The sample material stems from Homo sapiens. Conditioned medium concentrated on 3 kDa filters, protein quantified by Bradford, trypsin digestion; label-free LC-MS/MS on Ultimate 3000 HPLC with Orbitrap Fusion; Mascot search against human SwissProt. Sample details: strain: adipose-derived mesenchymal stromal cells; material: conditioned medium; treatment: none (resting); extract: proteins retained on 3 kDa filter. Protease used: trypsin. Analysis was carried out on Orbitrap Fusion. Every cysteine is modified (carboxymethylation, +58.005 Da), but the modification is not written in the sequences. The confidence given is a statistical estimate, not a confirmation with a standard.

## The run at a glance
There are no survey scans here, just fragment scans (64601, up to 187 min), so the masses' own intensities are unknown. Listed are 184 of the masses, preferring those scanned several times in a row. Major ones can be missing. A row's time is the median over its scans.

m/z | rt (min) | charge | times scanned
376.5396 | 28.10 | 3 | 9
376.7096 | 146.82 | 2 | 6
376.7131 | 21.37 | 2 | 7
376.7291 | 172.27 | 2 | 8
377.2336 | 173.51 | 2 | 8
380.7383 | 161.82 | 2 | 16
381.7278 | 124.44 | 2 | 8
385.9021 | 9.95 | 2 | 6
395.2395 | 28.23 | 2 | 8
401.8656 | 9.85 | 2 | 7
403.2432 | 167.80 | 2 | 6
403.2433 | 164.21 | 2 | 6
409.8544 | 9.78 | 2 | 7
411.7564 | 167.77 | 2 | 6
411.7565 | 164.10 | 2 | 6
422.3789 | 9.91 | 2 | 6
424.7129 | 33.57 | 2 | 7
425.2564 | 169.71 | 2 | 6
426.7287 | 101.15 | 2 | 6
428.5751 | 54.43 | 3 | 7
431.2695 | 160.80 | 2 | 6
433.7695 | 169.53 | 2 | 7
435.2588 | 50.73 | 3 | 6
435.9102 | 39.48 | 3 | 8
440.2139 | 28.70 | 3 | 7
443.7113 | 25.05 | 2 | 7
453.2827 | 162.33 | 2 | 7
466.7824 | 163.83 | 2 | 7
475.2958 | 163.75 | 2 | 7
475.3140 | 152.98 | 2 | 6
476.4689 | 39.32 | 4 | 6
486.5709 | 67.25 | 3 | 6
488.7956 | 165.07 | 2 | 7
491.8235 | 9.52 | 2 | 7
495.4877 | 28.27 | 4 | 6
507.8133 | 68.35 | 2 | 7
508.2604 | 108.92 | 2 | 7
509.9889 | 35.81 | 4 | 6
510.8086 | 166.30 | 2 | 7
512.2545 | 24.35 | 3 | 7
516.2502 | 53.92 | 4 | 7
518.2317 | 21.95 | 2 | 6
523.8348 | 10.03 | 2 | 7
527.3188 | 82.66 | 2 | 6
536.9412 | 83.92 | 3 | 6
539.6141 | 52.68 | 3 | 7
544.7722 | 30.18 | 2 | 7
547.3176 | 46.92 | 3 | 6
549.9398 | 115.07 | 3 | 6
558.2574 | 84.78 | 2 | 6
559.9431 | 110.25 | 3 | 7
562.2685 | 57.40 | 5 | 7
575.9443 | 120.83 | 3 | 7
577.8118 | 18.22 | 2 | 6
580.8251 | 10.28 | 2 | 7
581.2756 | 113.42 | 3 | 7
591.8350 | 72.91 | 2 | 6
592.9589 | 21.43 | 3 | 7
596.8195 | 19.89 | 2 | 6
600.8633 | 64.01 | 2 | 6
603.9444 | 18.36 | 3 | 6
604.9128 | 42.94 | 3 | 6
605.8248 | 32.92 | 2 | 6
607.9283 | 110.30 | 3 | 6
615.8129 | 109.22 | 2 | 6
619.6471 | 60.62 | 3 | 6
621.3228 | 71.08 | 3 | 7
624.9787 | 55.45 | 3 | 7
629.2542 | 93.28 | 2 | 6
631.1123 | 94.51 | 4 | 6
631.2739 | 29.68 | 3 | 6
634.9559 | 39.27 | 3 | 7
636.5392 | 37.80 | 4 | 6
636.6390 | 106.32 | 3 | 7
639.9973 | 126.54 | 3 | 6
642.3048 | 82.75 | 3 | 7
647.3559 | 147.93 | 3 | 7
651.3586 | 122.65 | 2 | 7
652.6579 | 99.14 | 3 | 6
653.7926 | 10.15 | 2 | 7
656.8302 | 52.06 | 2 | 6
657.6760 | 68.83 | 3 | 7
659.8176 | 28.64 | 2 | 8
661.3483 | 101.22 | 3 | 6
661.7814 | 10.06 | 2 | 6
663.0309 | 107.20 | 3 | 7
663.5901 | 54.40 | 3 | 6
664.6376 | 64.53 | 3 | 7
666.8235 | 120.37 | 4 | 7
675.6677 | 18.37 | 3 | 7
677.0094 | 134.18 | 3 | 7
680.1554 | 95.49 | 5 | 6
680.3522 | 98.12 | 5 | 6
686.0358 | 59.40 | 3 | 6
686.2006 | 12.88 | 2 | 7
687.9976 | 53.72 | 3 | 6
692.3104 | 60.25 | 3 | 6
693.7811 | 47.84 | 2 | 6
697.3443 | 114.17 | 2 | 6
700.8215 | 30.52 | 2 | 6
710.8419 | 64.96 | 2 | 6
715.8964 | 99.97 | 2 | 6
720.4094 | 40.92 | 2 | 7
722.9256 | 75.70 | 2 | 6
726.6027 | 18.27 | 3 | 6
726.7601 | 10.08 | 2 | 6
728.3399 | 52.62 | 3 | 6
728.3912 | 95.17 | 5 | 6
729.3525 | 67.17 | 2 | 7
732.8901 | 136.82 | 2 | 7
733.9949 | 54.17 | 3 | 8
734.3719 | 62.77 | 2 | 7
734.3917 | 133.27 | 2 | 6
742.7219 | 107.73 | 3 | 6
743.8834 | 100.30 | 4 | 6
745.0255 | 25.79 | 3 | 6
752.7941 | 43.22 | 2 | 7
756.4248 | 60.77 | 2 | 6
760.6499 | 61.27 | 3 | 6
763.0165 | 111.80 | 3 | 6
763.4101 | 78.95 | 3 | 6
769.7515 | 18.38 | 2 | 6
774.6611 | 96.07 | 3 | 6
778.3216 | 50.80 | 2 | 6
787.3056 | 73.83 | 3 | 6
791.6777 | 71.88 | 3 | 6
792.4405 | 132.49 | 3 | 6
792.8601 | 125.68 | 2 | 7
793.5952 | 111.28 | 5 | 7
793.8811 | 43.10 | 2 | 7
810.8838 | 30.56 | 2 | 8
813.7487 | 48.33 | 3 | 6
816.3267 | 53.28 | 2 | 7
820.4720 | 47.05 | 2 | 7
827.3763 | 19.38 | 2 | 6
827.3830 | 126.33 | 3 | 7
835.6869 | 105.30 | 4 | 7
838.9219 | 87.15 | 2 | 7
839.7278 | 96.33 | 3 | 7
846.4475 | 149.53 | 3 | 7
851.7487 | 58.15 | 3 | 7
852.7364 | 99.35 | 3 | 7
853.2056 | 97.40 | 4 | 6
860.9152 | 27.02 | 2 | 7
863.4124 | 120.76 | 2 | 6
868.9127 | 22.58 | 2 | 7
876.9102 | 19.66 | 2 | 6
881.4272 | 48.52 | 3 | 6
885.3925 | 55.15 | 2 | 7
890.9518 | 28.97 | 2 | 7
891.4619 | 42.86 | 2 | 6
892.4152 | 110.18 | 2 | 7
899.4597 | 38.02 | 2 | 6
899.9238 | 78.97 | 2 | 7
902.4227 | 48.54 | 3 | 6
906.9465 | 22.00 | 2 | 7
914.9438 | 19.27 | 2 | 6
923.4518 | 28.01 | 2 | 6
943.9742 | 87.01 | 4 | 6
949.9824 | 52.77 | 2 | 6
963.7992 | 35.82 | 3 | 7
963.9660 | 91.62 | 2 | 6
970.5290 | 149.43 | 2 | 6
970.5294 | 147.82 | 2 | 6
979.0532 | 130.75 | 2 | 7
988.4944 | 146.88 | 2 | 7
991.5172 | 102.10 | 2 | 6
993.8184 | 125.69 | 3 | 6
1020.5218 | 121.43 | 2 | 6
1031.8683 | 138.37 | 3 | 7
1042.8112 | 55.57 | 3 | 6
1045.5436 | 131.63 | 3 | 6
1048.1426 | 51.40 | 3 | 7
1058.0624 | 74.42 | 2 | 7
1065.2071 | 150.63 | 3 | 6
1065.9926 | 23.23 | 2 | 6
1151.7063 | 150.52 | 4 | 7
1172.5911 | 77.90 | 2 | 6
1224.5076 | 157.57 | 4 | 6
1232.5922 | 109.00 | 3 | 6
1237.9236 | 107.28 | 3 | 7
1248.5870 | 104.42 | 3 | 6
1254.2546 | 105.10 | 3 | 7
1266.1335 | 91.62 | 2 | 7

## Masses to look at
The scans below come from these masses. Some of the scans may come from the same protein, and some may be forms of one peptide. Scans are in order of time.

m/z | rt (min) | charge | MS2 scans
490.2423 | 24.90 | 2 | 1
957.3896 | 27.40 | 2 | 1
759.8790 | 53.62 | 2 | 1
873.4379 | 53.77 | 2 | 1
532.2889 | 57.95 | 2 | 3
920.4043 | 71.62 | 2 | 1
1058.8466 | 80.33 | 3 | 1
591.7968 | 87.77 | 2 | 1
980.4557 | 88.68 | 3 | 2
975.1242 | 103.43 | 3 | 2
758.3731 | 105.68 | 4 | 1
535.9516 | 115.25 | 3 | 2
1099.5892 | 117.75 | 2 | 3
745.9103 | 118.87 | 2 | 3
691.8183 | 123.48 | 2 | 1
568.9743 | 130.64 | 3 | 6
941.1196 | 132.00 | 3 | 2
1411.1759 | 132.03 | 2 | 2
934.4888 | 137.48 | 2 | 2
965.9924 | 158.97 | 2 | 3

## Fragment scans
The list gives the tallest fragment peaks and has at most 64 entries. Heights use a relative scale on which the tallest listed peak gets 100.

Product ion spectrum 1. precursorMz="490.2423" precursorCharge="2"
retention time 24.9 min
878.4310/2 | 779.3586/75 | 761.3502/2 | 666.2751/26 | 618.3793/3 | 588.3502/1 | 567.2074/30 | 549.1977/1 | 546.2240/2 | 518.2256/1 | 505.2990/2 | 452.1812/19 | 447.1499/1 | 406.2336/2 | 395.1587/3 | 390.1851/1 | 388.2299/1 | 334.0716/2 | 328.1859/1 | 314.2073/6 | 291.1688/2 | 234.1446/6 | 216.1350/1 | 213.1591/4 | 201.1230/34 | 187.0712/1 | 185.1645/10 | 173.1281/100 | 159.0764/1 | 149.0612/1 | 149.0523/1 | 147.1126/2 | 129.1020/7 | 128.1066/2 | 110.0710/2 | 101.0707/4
Top hit: TVLVDGCSK (confidence 99%)
Source protein: Collagen alpha-2(I) chain (COL1A2, P08123)
Fragment matches: 129.1020 y1-H2O; 147.1126 y1; 173.1281 a2; 185.1645 int. VL-CO; 201.1230 b2; 213.1591 int. VL; 216.1350 y2-H2O; 234.1446 y2; 314.2073 b3; 328.1859 int. LVD; 334.0716 int. DGC; 390.1851 y7(2+); 395.1587 y3; 452.1812 y4; 549.1977 y5-H2O; 567.2074 y5; 666.2751 y6; 761.3502 y7-H2O; 779.3586 y7; 878.4310 y8

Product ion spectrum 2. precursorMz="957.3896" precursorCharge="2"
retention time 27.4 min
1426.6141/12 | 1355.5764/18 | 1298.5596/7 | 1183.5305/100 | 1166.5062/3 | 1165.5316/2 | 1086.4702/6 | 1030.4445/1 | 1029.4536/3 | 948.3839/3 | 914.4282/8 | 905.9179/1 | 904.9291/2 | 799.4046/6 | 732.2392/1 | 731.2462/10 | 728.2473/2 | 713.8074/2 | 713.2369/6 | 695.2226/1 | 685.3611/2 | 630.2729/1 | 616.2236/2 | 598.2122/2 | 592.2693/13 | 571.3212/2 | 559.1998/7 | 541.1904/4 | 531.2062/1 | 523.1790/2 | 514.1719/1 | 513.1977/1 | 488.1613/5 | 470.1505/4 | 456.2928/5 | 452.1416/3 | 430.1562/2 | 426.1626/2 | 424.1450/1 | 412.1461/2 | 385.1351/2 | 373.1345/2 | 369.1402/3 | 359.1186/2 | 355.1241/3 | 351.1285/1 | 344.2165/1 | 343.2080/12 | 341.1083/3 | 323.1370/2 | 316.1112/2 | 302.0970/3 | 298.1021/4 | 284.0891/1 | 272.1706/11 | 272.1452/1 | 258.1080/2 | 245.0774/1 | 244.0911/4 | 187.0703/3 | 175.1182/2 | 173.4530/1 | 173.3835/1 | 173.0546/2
Top hit: GDEGEAGDPGDDNNDIAPR (confidence 99%)
Source protein: Collagen alpha-1(VI) chain (COL6A1, P12109)
Fragment matches: 173.0546 b2; 175.1182 y1; 187.0703 int. EG; 244.0911 int. AGD; 245.0774 int. DE; 258.1080 int. GEA; 272.1706 y2; 284.0891 b3-H2O; 298.1021 int. EGE-H2O; 302.0970 b3; 316.1112 int. EGE; 341.1083 b4-H2O; 343.2080 y3; 359.1186 b4; 373.1345 int. EAGD; 385.1351 int. DPGD; 456.2928 y4; 470.1505 b5-H2O; 488.1613 b5; 531.2062 a6; 541.1904 b6-H2O; 559.1998 b6; 571.3212 y5; 592.2693 y11(2+); 598.2122 b7-H2O; 616.2236 b7; 685.3611 y6; 713.2369 b8-H2O; 713.8074 y14(2+); 731.2462 b8; 799.4046 y7; 914.4282 y8; 948.3839 parent-H2O(2+); 1029.4536 y9; 1086.4702 y10; 1165.5316 y11-H2O; 1166.5062 y11-NH3; 1183.5305 y11; 1298.5596 y12; 1355.5764 y13; 1426.6141 y14

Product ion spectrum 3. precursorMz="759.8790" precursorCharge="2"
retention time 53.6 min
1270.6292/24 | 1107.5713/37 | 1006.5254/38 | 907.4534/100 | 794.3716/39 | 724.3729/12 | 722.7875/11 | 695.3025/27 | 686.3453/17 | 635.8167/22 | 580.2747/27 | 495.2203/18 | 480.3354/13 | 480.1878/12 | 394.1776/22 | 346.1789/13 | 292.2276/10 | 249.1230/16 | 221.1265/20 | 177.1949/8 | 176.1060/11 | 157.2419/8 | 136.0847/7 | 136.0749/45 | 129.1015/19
Top hit: FTYTVLVDGCSKK (confidence 99%)
Source protein: Collagen alpha-2(I) chain (COL1A2, P08123)
Fragment matches: 129.1015 y1-H2O; 136.0749 immonium Y; 221.1265 a2; 249.1230 b2; 394.1776 b3-H2O; 495.2203 b4-H2O; 580.2747 y5; 635.8167 y11(2+); 686.3453 y12(2+); 695.3025 y6; 794.3716 y7; 907.4534 y8; 1006.5254 y9; 1107.5713 y10; 1270.6292 y11

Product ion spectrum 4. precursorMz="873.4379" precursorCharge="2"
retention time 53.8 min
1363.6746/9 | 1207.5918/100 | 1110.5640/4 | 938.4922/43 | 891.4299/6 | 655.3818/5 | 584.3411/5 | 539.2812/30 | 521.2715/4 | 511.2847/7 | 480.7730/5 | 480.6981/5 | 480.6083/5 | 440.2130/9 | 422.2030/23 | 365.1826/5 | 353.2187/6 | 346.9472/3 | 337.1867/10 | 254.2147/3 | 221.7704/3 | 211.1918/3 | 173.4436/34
Top hit: EGPVGVPGDPGEAGP[Oxidation]IGPK (confidence 20%) / EGPVGVPGDPGEAGPIGP[Oxidation]K (confidence 20%) / anything else (confidence 60%)
Localization is not certain.
Source protein: Collagen alpha-1(VI) chain (COL6A1, P12109), if the peptide is right
Fragment matches, assuming the first: 353.2187 int. PVGV; 365.1826 b4-H2O; 422.2030 b5-H2O; 440.2130 b5; 511.2847 a6; 521.2715 b6-H2O; 539.2812 b6; 584.3411 y6; 655.3818 y7; 938.4922 y10; 1207.5918 y13; 1363.6746 y15

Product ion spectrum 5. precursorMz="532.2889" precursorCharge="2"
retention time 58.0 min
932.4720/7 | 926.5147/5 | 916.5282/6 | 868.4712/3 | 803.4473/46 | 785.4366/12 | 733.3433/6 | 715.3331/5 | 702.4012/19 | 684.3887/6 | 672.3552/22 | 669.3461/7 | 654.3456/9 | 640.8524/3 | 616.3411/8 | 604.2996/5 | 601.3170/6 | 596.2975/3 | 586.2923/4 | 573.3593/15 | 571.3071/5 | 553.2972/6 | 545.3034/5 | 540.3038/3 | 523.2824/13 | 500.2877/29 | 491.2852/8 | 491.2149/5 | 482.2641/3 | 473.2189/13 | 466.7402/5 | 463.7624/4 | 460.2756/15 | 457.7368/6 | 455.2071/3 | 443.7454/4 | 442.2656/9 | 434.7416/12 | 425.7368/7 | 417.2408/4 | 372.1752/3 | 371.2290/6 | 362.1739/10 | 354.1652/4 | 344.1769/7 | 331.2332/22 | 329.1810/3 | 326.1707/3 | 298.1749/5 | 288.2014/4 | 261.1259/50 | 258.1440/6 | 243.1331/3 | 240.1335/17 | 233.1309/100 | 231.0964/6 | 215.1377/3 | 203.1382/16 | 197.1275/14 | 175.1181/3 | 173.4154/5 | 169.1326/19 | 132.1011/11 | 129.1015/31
Top hit: M[Oxidation]LTELEKAL (confidence 99%)
Source protein: Protein S100-A8 (S100A8, P05109)
Fragment matches: 132.1011 y1; 197.1275 b2-CH4SO; 203.1382 y2; 215.1377 int. LT; 231.0964 int. TE; 233.1309 a2; 240.1335 int. EK-H2O; 243.1331 int. EL; 258.1440 int. EK; 261.1259 b2; 298.1749 b3-CH4SO; 329.1810 int. EKA; 331.2332 y3; 354.1652 int. ELE-H2O; 362.1739 b3; 371.2290 int. LEK; 372.1752 int. ELE; 442.2656 y4-H2O; 457.7368 b8-H2O(2+); 460.2756 y4; 466.7402 b8(2+); 491.2149 b4; 500.2877 parent-CH4SO(2+); 523.2824 parent-H2O(2+); 540.3038 b5-CH4SO; 573.3593 y5; 586.2923 b5-H2O; 604.2996 b5; 669.3461 b6-CH4SO; 684.3887 y6-H2O; 702.4012 y6; 715.3331 b6-H2O; 733.3433 b6; 785.4366 y7-H2O; 803.4473 y7; 868.4712 b8-CH4SO; 916.5282 y8; 932.4720 b8

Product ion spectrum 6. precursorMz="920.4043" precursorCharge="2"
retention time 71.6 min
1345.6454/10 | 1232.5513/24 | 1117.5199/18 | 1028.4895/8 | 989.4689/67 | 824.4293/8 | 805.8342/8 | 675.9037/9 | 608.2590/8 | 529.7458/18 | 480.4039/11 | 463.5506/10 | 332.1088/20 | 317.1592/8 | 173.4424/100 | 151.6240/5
Top hit: TDDYLDQPCLETVNR (confidence 90%)
Source protein: Rab GDP dissociation inhibitor alpha (GDI1, P31150)
Fragment matches: 332.1088 b3; 608.2590 b5; 989.4689 y8; 1117.5199 y9; 1232.5513 y10; 1345.6454 y11

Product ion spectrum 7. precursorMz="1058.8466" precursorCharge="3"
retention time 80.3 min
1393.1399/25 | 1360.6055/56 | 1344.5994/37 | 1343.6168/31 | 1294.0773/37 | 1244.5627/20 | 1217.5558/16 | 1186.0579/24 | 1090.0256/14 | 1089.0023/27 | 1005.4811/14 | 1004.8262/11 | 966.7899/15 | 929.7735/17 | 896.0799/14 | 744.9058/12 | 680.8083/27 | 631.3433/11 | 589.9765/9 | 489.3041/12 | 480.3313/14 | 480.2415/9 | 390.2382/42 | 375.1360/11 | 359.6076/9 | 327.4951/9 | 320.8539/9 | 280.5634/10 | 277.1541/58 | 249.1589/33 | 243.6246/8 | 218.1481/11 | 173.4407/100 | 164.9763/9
Top hit: YLIVVTDGHPLEGYKEPCGGLEDAVNEAK (confidence 90%)
Source protein: Collagen alpha-1(VI) chain (COL6A1, P12109)
Fragment matches: 218.1481 y2; 249.1589 a2; 277.1541 b2; 390.2382 b3; 489.3041 b4; 631.3433 y6; 680.8083 y13(2+); 1089.0023 y20(2+); 1186.0579 y22(2+); 1294.0773 y24(2+); 1343.6168 y25(2+); 1360.6055 y13; 1393.1399 y26(2+)

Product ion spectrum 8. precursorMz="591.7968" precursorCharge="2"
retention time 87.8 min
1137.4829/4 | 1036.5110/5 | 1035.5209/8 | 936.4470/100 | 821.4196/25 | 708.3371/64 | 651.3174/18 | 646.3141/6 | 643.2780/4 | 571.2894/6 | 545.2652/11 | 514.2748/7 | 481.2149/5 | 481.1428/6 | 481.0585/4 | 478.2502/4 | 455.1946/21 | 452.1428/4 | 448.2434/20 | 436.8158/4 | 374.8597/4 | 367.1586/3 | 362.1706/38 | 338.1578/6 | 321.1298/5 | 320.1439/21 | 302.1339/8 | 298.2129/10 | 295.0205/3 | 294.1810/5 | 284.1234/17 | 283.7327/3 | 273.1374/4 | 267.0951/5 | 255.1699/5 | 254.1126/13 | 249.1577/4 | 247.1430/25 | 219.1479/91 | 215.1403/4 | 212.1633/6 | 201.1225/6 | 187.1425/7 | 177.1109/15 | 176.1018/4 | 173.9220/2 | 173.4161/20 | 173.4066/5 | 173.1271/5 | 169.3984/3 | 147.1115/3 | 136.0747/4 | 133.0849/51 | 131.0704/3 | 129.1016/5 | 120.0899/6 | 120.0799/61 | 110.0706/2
Top hit: FVDIGPVCFK (confidence 99%)
Source protein: Collagen alpha-2(I) chain (COL1A2, P08123)
Fragment matches: 120.0799 immonium F; 129.1016 y1-H2O; 147.1115 y1; 219.1479 a2; 247.1430 b2; 294.1810 y2; 362.1706 b3; 455.1946 y3; 651.3174 y5; 708.3371 y6; 821.4196 y7; 936.4470 y8; 1035.5209 y9

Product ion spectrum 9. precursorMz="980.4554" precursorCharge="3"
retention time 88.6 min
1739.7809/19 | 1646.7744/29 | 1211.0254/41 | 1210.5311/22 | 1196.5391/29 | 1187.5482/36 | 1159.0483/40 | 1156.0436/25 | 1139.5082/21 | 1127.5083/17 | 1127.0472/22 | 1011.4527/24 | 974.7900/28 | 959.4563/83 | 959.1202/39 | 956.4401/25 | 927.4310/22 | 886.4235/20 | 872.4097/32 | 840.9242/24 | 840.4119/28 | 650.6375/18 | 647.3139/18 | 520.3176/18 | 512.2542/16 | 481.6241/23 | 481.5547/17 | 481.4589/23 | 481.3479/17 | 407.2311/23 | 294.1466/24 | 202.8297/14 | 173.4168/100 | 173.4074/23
Top hit: GPEGPQGPPGHQGPPGPDECEILDIIM[Oxidation]K (confidence 90%)
Source protein: Collagen alpha-1(VI) chain (COL6A1, P12109)
Fragment matches: 294.1466 y2; 407.2311 y3; 520.3176 y4; 647.3139 b14(2+); 840.4119 y15-CH4SO(2+); 872.4097 y15(2+); 956.4401 y17-NH3(2+); 959.1202 parent-CH4SO(3+); 959.4563 parent-CH4SO(3+) iso1; 974.7900 parent-NH3(3+); 1011.4527 b11; 1127.0472 y21-CH4SO(2+); 1139.5082 b12; 1159.0483 y21(2+); 1187.5482 y22(2+); 1196.5391 b13; 1210.5311 b24(2+); 1211.0254 b24(2+) iso1; 1646.7744 y14

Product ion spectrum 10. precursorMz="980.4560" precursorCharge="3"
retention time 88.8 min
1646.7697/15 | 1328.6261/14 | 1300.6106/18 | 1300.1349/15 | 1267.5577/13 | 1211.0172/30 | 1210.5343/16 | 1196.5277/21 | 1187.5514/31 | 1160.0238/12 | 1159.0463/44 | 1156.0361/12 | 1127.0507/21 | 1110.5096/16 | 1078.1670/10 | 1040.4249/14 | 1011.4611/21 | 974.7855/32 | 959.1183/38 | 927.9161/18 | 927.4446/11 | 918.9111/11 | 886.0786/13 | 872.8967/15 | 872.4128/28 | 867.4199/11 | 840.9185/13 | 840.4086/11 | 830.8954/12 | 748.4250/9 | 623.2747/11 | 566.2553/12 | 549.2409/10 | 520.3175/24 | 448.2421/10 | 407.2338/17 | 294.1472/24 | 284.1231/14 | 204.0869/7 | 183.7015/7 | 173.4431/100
The same precursor as scan 9 and at about the same time. The peaks in common include scan 9's b24(2+), y2, y3, y4, y14, y15(2+), y21(2+) and y22(2+).
Top hit: GPEGPQGPPGHQGPPGPDECEILDIIM[Oxidation]K (confidence 90%)
Source protein: Collagen alpha-1(VI) chain (COL6A1, P12109)
Fragment matches: 284.1231 b3; 294.1472 y2; 407.2338 y3; 520.3175 y4; 549.2409 b6-NH3; 566.2553 b6; 623.2747 b7; 748.4250 y6; 840.4086 y15-CH4SO(2+); 872.4128 y15(2+); 886.0786 y25(3+); 959.1183 parent-CH4SO(3+); 974.7855 parent-NH3(3+); 1011.4611 b11; 1110.5096 y20(2+); 1127.0507 y21-CH4SO(2+); 1159.0463 y21(2+); 1187.5514 y22(2+); 1196.5277 b13; 1210.5343 b24(2+); 1300.1349 y24(2+); 1328.6261 y25(2+); 1646.7697 y14

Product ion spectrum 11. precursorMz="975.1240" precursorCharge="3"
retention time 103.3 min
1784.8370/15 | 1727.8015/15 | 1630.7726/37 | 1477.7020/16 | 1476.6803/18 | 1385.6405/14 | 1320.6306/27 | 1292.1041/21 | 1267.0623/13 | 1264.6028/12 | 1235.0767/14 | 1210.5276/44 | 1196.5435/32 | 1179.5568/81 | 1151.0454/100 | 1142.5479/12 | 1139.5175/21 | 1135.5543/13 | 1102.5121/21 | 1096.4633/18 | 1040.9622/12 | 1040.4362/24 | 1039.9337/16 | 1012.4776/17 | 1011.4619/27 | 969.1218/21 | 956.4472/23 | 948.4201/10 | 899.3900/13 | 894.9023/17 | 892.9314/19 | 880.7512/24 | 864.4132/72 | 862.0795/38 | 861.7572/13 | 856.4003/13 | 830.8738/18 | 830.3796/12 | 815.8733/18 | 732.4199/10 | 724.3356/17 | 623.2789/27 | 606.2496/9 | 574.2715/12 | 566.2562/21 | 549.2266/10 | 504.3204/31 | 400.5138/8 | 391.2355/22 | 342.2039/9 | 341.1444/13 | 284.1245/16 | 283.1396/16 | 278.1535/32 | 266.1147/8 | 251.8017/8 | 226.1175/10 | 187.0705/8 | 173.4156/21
Relative to scan 9, the neutral mass is about 15.99 Da lighter. The peaks in common include that scan's b11, b12, b13 and b24(2+). Moved by the same mass, divided by the ion's charge: that scan's y2 to 278.1535, y3 to 391.2355, y4 to 504.3204, y14 to 1630.7726, y15(2+) to 864.4132.
Top hit: GPEGPQGPPGHQGPPGPDECEILDIIMK (confidence 98%)
Source protein: Collagen alpha-1(VI) chain (COL6A1, P12109)
Fragment matches: 187.0705 int. EG; 226.1175 int. PQ; 266.1147 b3-H2O; 278.1535 y2; 283.1396 int. GPQ; 284.1245 b3; 341.1444 b4; 342.2039 int. ILD; 391.2355 y3; 504.3204 y4; 549.2266 b6-NH3; 566.2562 b6; 574.2715 int. PPGHQG; 606.2496 b7-NH3; 623.2789 b7; 724.3356 b16(2+); 732.4199 y6; 815.8733 y14(2+); 830.3796 b18(2+); 830.8738 b18(2+) iso1; 856.4003 b10-H2O; 864.4132 y15(2+); 880.7512 y25(3+); 892.9314 y16(2+); 894.9023 b19(2+); 969.1218 parent-H2O(3+); 1011.4619 b11; 1039.9337 b21(2+); 1040.4362 b21(2+) iso1; 1096.4633 b22(2+); 1102.5121 y20(2+); 1135.5543 y9; 1139.5175 b12; 1142.5479 y21-NH3(2+); 1151.0454 y21(2+); 1179.5568 y22(2+); 1196.5435 b13; 1210.5276 b24(2+); 1235.0767 y23-NH3(2+); 1264.6028 y10; 1267.0623 b25(2+); 1292.1041 y24(2+); 1320.6306 y25(2+); 1476.6803 y12; 1630.7726 y14; 1727.8015 y15; 1784.8370 y16

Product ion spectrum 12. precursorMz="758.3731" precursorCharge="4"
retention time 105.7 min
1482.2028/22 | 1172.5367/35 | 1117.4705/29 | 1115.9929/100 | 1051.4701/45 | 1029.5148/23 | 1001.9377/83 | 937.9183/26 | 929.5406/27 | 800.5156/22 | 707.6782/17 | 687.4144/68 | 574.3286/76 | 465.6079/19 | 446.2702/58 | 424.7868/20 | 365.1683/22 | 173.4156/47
Top hit: CDRNLVWNAGALHYSDEVEIIQGLTR (confidence 60%) / anything else (confidence 40%)
Source protein: Collagen alpha-1(VI) chain (COL6A1, P12109), if the peptide is right
Fragment matches: 446.2702 y4; 574.3286 y5; 687.4144 y6; 929.5406 y8; 1001.9377 b17(2+); 1051.4701 b18(2+); 1115.9929 b19(2+); 1172.5367 b20(2+)

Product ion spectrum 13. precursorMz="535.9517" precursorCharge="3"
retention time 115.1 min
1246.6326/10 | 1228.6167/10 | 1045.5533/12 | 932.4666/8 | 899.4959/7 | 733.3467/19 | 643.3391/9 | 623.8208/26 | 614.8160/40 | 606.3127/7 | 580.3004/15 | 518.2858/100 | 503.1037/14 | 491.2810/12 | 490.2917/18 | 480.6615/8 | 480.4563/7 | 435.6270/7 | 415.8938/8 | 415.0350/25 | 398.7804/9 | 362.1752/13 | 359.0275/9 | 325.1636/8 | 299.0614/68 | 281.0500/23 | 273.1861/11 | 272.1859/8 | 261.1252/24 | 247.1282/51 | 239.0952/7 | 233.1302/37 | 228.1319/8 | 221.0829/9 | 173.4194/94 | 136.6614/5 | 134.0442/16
Relative to scan 5, the neutral mass is about 542.27 Da heavier. The peaks in common include scan 5's b2, b3, b6 and b8.
Top hit: M[Oxidation]LTELEKALNSIID (confidence 99%)
Source protein: Protein S100-A8 (S100A8, P05109)
Fragment matches: 134.0442 y1; 233.1302 a2; 247.1282 y2; 261.1252 b2; 362.1752 b3; 580.3004 b10(2+); 614.8160 b11-H2O(2+); 623.8208 b11(2+); 733.3467 b6; 932.4666 b8; 1045.5533 b9; 1228.6167 b11-H2O; 1246.6326 b11

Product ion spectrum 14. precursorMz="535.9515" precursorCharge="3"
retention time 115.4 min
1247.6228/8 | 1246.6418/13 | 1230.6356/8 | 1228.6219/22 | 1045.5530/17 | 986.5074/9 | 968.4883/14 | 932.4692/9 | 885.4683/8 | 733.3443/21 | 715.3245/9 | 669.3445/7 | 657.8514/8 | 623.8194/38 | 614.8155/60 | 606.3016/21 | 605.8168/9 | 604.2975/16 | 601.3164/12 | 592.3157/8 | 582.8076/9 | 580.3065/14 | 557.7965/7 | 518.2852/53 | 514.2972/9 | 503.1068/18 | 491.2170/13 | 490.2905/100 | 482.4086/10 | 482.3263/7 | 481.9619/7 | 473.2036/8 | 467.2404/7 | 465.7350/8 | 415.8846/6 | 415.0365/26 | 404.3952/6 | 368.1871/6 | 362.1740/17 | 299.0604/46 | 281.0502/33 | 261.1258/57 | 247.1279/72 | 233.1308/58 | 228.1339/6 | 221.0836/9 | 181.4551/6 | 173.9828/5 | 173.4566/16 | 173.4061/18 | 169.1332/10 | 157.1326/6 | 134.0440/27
Same precursor as scan 13 and at about the same time. Recurring here: scan 13's b6, b8, b9, b10(2+), b11, b11(2+), y1 and y2.
Top hit: M[Oxidation]LTELEKALNSIID (confidence 99%)
Source protein: Protein S100-A8 (S100A8, P05109)
Fragment matches: 134.0440 y1; 228.1339 int. LN; 233.1308 a2; 247.1279 y2; 261.1258 b2; 362.1740 b3; 473.2036 b4-H2O; 491.2170 b4; 580.3065 b10(2+); 604.2975 b5; 614.8155 b11-H2O(2+); 623.8194 b11(2+); 669.3445 b6-CH4SO; 715.3245 b6-H2O; 733.3443 b6; 932.4692 b8; 1045.5530 b9; 1228.6219 b11-H2O; 1246.6418 b11

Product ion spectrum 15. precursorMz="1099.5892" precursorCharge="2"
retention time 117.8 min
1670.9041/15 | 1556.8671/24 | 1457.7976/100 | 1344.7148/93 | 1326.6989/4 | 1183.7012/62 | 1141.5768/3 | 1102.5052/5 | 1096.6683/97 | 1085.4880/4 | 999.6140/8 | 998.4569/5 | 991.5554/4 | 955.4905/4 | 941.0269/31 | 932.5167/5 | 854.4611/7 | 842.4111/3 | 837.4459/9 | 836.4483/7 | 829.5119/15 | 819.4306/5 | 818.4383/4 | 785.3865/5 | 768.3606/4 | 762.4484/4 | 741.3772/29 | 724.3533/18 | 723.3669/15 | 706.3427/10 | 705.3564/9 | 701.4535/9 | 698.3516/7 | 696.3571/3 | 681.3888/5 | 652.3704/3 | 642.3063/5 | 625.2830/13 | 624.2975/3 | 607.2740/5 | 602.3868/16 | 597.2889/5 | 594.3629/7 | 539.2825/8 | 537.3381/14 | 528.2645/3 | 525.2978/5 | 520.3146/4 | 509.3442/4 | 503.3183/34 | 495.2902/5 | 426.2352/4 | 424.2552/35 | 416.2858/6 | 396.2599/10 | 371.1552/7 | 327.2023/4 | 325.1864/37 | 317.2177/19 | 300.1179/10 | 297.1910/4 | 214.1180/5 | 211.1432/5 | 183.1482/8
Top hit: DTTPLNVLCSPGIQVVSVGIK (confidence 99%)
Source protein: Collagen alpha-1(VI) chain (COL6A1, P12109)
Fragment matches: 183.1482 int. PL-CO; 211.1432 int. PL; 214.1180 int. NV; 300.1179 b3-H2O; 317.2177 y3; 325.1864 int. PLN; 327.2023 int. LNV; 416.2858 y4; 424.2552 int. PLNV; 426.2352 int. TPLN; 495.2902 int. PGIQV; 503.3183 y5; 528.2645 b5; 537.3381 int. PLNVL; 594.3629 int. PGIQVV; 602.3868 y6; 624.2975 b6-H2O; 625.2830 b6-NH3; 642.3063 b6; 698.3516 int. PLNVLC; 701.4535 y7; 723.3669 b7-H2O; 724.3533 b7-NH3; 741.3772 b7; 829.5119 y8; 836.4483 b8-H2O; 854.4611 b8; 932.5167 y18-NH3(2+); 941.0269 y18(2+); 991.5554 y19(2+); 999.6140 y10; 1085.4880 b10-NH3; 1096.6683 y11; 1102.5052 b10; 1183.7012 y12; 1326.6989 y13-H2O; 1344.7148 y13; 1457.7976 y14; 1556.8671 y15; 1670.9041 y16

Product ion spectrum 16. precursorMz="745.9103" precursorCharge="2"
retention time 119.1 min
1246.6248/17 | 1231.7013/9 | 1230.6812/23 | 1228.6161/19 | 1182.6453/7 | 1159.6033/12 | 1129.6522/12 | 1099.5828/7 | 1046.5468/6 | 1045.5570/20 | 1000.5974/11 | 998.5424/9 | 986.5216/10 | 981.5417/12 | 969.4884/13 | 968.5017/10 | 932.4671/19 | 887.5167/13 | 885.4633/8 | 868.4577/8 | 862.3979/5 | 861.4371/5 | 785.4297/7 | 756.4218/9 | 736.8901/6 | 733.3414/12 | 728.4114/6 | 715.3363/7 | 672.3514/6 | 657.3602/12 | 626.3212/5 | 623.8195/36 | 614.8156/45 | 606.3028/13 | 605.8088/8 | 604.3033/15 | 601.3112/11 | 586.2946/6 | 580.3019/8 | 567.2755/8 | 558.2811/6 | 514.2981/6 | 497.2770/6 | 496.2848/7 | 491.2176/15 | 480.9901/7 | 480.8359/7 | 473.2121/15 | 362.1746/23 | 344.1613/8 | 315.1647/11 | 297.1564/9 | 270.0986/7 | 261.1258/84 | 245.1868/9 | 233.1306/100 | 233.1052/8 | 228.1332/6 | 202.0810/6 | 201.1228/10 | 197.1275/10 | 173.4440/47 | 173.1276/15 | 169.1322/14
Against scan 14, this peptide measures about 115.03 Da lighter. Shared peaks include scan 14's b4, b5, b6, b8, b9, b10(2+), b11 and b11(2+).
Top hit: M[Oxidation]LTELEKALNSII (confidence 99%)
Source protein: Protein S100-A8 (S100A8, P05109)
Fragment matches: 173.1276 int. SI-CO; 197.1275 b2-CH4SO; 201.1228 int. SI; 202.0810 int. NS; 228.1332 int. LN; 233.1306 a2; 245.1868 y2; 261.1258 b2; 297.1564 int. LNS-H2O; 315.1647 int. LNS; 344.1613 b3-H2O; 362.1746 b3; 473.2121 b4-H2O; 491.2176 b4; 580.3019 b10(2+); 586.2946 b5-H2O; 604.3033 b5; 614.8156 b11-H2O(2+); 623.8195 b11(2+); 715.3363 b6-H2O; 733.3414 b6; 861.4371 b7; 887.5167 y8; 932.4671 b8; 1000.5974 y9; 1045.5570 b9; 1129.6522 y10; 1159.6033 b10; 1228.6161 b11-H2O; 1230.6812 y11; 1246.6248 b11

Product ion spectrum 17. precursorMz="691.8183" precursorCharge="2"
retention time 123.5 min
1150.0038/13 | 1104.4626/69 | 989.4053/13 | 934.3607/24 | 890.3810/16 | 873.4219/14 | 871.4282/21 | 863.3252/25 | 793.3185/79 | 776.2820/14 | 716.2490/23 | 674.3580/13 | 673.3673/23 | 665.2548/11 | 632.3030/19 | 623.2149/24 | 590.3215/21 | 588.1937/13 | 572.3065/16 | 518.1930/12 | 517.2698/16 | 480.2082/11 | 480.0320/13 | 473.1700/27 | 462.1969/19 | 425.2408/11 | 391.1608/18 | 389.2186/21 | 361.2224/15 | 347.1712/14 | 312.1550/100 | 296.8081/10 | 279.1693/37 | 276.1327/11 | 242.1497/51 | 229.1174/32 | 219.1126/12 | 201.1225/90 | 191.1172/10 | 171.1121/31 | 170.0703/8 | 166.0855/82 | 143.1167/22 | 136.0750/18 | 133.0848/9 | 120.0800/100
Top hit: AVAFQDCPVDLF (confidence 99%)
Source protein: Collagen alpha-1(VI) chain (COL6A1, P12109)
Fragment matches: 120.0800 immonium F; 143.1167 a2; 166.0855 y1; 171.1121 b2; 191.1172 int. AF-CO; 201.1225 int. DL-CO; 219.1126 int. AF; 229.1174 int. DL; 242.1497 b3; 276.1327 int. FQ; 279.1693 y2; 312.1550 int. PVD; 347.1712 int. AFQ; 361.2224 a4; 389.2186 b4; 391.1608 int. FQD; 425.2408 int. PVDL; 462.1969 int. AFQD; 473.1700 int. DCPV; 517.2698 b5; 572.3065 y5-H2O; 590.3215 y5; 632.3030 b6; 776.2820 b7-NH3; 793.3185 b7; 890.3810 b8; 1104.4626 b10

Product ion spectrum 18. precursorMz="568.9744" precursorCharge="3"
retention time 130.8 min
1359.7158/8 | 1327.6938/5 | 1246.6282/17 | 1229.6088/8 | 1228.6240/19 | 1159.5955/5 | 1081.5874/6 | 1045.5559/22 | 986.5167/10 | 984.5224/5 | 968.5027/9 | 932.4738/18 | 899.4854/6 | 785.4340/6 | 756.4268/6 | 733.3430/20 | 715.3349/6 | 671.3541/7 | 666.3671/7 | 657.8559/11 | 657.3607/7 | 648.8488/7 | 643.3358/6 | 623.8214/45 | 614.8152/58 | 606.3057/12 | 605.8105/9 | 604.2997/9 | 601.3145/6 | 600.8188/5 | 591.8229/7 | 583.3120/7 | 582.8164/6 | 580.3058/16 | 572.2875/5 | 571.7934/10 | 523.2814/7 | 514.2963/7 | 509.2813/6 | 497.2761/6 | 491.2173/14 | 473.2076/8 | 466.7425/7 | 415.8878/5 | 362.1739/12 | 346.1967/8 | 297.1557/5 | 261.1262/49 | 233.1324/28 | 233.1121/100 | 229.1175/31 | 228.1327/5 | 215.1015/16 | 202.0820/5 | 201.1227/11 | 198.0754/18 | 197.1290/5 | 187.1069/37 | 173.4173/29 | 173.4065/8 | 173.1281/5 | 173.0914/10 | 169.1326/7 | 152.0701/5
Compared with scan 13, the neutral mass is about 99.07 Da heavier. Recurring here: that scan's b2, b3, b6, b8, b9, b10(2+), b11 and b11(2+). Moved by the same mass: scan 13's y1 to 233.1121 (y2 here), y2 to 346.1967 (y3 here).
Top hit: M[Oxidation]LTELEKALNSIIDV (confidence 99%)
Source protein: Protein S100-A8 (S100A8, P05109)
Fragment matches: 173.1281 int. SI-CO; 197.1290 b2-CH4SO; 201.1227 int. SI; 202.0820 int. NS; 215.1015 y2-H2O; 228.1327 int. LN; 229.1175 int. ID; 233.1121 y2; 233.1324 a2; 261.1262 b2; 346.1967 y3; 362.1739 b3; 466.7425 b8(2+); 473.2076 b4-H2O; 491.2173 b4; 523.2814 b9(2+); 571.7934 b10-NH3(2+); 580.3058 b10(2+); 604.2997 b5; 614.8152 b11-H2O(2+); 623.8214 b11(2+); 643.3358 y6-NH3; 671.3541 b12-H2O(2+); 715.3349 b6-H2O; 733.3430 b6; 932.4738 b8; 1045.5559 b9; 1159.5955 b10; 1228.6240 b11-H2O; 1229.6088 b11-NH3; 1246.6282 b11; 1359.7158 b12

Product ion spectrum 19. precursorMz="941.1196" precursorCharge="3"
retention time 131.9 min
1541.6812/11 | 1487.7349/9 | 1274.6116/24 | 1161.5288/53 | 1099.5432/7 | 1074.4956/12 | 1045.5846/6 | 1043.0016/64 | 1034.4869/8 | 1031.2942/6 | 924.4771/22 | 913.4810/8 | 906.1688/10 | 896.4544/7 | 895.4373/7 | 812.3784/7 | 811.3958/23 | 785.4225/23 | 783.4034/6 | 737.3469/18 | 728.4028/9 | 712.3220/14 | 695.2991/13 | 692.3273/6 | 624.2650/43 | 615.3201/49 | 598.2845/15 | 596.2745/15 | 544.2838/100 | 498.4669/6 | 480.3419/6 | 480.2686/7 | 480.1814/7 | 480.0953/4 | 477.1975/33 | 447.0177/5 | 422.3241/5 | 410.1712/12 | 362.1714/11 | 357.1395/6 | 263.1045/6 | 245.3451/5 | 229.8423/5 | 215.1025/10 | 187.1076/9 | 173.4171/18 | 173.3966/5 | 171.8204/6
Top hit: DVFDFIPGSDQLNVISCQGLAPSQGR (confidence 99%)
Source protein: Collagen alpha-1(VI) chain (COL6A1, P12109)
Fragment matches: 187.1076 a2; 215.1025 b2; 357.1395 int. PGSD; 362.1714 b3; 410.1712 int. FDF; 477.1975 b4; 544.2838 y5; 598.2845 int. PGSDQL; 615.3201 y6; 624.2650 b5; 728.4028 y7; 737.3469 b6; 785.4225 y8; 896.4544 y9-NH3; 913.4810 y9; 1034.4869 y20-NH3(2+); 1043.0016 y20(2+); 1074.4956 y10; 1099.5432 y21(2+); 1161.5288 y11; 1274.6116 y12; 1487.7349 y14

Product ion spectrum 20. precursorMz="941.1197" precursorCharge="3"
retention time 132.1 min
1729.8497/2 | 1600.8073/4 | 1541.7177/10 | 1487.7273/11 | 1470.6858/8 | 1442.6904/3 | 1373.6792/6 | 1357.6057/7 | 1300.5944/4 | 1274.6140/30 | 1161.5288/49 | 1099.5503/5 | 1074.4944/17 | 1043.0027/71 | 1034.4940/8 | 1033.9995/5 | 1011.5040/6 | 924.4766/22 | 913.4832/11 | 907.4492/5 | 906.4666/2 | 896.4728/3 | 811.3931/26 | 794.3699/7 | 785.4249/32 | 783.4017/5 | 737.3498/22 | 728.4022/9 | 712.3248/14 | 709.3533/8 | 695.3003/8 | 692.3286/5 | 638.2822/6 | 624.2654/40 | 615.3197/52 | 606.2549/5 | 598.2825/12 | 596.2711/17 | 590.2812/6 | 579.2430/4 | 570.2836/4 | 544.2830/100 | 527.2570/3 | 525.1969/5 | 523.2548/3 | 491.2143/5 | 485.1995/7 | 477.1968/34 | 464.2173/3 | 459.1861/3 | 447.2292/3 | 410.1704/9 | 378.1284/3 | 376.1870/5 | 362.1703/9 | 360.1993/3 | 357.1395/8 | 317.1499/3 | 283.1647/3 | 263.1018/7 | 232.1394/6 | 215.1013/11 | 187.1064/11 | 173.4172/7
Same precursor as scan 19 and at about the same time. Recurring here: scan 19's y8, y9, y10, y11, y12, y14, y20(2+) and y21(2+).
Top hit: DVFDFIPGSDQLNVISCQGLAPSQGR (confidence 99%)
Source protein: Collagen alpha-1(VI) chain (COL6A1, P12109)
Fragment matches: 187.1064 a2; 215.1013 b2; 232.1394 y2; 263.1018 int. FD; 357.1395 int. PGSD; 360.1993 y3; 362.1703 b3; 376.1870 int. DFI; 410.1704 int. FDF; 447.2292 y4; 459.1861 b4-H2O; 477.1968 b4; 485.1995 int. PGSDQ; 523.2548 int. FDFI; 527.2570 y5-NH3; 544.2830 y5; 596.2711 a5; 598.2825 int. PGSDQL; 606.2549 b5-H2O; 615.3197 y6; 624.2654 b5; 709.3533 a6; 728.4022 y7; 737.3498 b6; 785.4249 y8; 913.4832 y9; 1033.9995 y20-H2O(2+); 1034.4940 y20-NH3(2+); 1043.0027 y20(2+); 1074.4944 y10; 1099.5503 y21(2+); 1161.5288 y11; 1274.6140 y12; 1373.6792 y13; 1470.6858 y14-NH3; 1487.7273 y14; 1600.8073 y15; 1729.8497 b16-H2O

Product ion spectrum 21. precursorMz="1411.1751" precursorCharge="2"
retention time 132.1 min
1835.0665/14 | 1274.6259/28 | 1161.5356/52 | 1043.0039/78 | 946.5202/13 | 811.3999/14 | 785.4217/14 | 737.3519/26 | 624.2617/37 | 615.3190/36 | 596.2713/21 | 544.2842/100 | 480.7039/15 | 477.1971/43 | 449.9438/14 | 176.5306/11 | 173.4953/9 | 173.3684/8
The same neutral mass as scan 19, at another charge and at about the same time. Recurring here: scan 19's b5, b6, y5, y6, y8, y11, y12 and y20(2+).
Top hit: DVFDFIPGSDQLNVISCQGLAPSQGR (confidence 90%)
Source protein: Collagen alpha-1(VI) chain (COL6A1, P12109)
Fragment matches: 477.1971 b4; 544.2842 y5; 596.2713 a5; 615.3190 y6; 624.2617 b5; 737.3519 b6; 785.4217 y8; 1043.0039 y20(2+); 1161.5356 y11; 1274.6259 y12

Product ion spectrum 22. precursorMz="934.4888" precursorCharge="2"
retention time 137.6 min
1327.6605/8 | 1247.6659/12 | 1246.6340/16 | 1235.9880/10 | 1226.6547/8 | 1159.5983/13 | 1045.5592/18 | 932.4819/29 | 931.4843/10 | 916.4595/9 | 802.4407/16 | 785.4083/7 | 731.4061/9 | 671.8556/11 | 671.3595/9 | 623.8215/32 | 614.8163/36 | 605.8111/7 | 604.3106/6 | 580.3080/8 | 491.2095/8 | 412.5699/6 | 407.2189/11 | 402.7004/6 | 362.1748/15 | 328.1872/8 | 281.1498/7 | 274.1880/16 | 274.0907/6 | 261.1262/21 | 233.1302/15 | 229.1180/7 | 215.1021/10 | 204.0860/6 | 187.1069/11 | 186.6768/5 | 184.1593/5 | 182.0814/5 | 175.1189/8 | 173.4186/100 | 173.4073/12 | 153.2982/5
Compared with scan 18, the neutral mass is about 163.06 Da heavier. Shared peaks include scan 18's b4, b5, b8, b9, b10, b10(2+), b11 and b11(2+).
Top hit: M[Oxidation]LTELEKALNSIIDVY (confidence 99%)
Source protein: Protein S100-A8 (S100A8, P05109)
Fragment matches: 182.0814 y1; 187.1069 int. DV-CO; 215.1021 int. DV; 229.1180 int. ID; 233.1302 a2; 261.1262 b2; 281.1498 y2; 328.1872 int. IDV; 362.1748 b3; 491.2095 b4; 580.3080 b10(2+); 604.3106 b5; 614.8163 b11-H2O(2+); 623.8215 b11(2+); 671.3595 b12-H2O(2+); 671.8556 b12-NH3(2+); 785.4083 b14-H2O(2+); 932.4819 b8; 1045.5592 b9; 1159.5983 b10; 1246.6340 b11; 1247.6659 y11-NH3

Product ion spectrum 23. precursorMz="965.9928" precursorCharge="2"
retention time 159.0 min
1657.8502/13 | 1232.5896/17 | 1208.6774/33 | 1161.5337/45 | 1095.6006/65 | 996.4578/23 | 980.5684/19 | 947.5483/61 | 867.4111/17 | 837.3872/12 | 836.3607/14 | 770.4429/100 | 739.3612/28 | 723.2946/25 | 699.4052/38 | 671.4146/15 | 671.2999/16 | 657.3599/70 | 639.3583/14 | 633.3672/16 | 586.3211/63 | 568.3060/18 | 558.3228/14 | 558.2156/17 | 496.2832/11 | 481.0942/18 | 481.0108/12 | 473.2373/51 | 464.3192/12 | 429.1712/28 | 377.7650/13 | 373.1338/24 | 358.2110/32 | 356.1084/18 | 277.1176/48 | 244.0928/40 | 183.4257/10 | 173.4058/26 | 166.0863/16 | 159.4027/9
Top hit: LPFLDIAPLDIGGADQEF (confidence 90%)
Source protein: Collagen alpha-2(I) chain (COL1A2, P08123)
Fragment matches: 166.0863 y1; 244.0928 int. DQ; 277.1176 y2-H2O; 358.2110 b3; 373.1338 int. DQE; 473.2373 int. PFLD; 558.3228 a5; 568.3060 b5-H2O; 586.3211 b5; 657.3599 int. PFLDIA; 671.4146 a6; 699.4052 b6; 723.2946 y7; 770.4429 b7; 980.5684 b9; 1095.6006 b10; 1161.5337 y11; 1208.6774 b11; 1232.5896 y12

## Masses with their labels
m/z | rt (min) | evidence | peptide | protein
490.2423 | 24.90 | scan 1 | TVLVDGCSK | COL1A2
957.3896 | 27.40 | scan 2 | GDEGEAGDPGDDNNDIAPR | COL6A1
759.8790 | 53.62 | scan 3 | FTYTVLVDGCSKK | COL1A2
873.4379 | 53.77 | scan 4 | EGPVGVPGDPGEAGP[Oxidation]IGPK (only a guess) | COL6A1, if the peptide is right
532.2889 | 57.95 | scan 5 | M[Oxidation]LTELEKAL | S100A8
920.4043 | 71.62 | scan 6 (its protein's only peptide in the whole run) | TDDYLDQPCLETVNR | GDI1 (rests on one peptide)
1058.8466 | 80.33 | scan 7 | YLIVVTDGHPLEGYKEPCGGLEDAVNEAK | COL6A1
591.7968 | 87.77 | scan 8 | FVDIGPVCFK | COL1A2
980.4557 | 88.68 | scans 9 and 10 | GPEGPQGPPGHQGPPGPDECEILDIIM[Oxidation]K | COL6A1
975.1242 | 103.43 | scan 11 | GPEGPQGPPGHQGPPGPDECEILDIIMK | COL6A1
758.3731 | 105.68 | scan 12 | CDRNLVWNAGALHYSDEVEIIQGLTR (uncertain) | COL6A1, if the peptide is right
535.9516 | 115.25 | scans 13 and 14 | M[Oxidation]LTELEKALNSIID | S100A8
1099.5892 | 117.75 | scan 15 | DTTPLNVLCSPGIQVVSVGIK | COL6A1
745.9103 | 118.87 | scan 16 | M[Oxidation]LTELEKALNSII | S100A8
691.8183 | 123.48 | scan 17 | AVAFQDCPVDLF | COL6A1
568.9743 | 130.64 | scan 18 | M[Oxidation]LTELEKALNSIIDV | S100A8
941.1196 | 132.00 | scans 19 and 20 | DVFDFIPGSDQLNVISCQGLAPSQGR | COL6A1
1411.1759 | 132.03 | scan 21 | DVFDFIPGSDQLNVISCQGLAPSQGR | COL6A1
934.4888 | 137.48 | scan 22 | M[Oxidation]LTELEKALNSIIDVY | S100A8
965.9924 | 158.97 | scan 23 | LPFLDIAPLDIGGADQEF | COL1A2

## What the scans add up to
- Scans 1, 3, 8 and 23: 4 peptides of Collagen alpha-2(I) chain (COL1A2, P08123). These scans cover residues 1308-1320 and 1339-1366 of its 1366 residues.
- Scans 2, 7, 9, 10, 11, 15, 17, 19, 20 and 21: 6 peptides of Collagen alpha-1(VI) chain (COL6A1, P12109). These scans cover residues 28-39, 152-180, 547-565, 575-602 and 737-783 of its 1028 residues. Scans 4 and 12 may belong here too.
- Scans 5, 13, 14, 16, 18 and 22: 5 peptides of Protein S100-A8 (S100A8, P05109). These scans cover residues 1-16 of its 93 residues.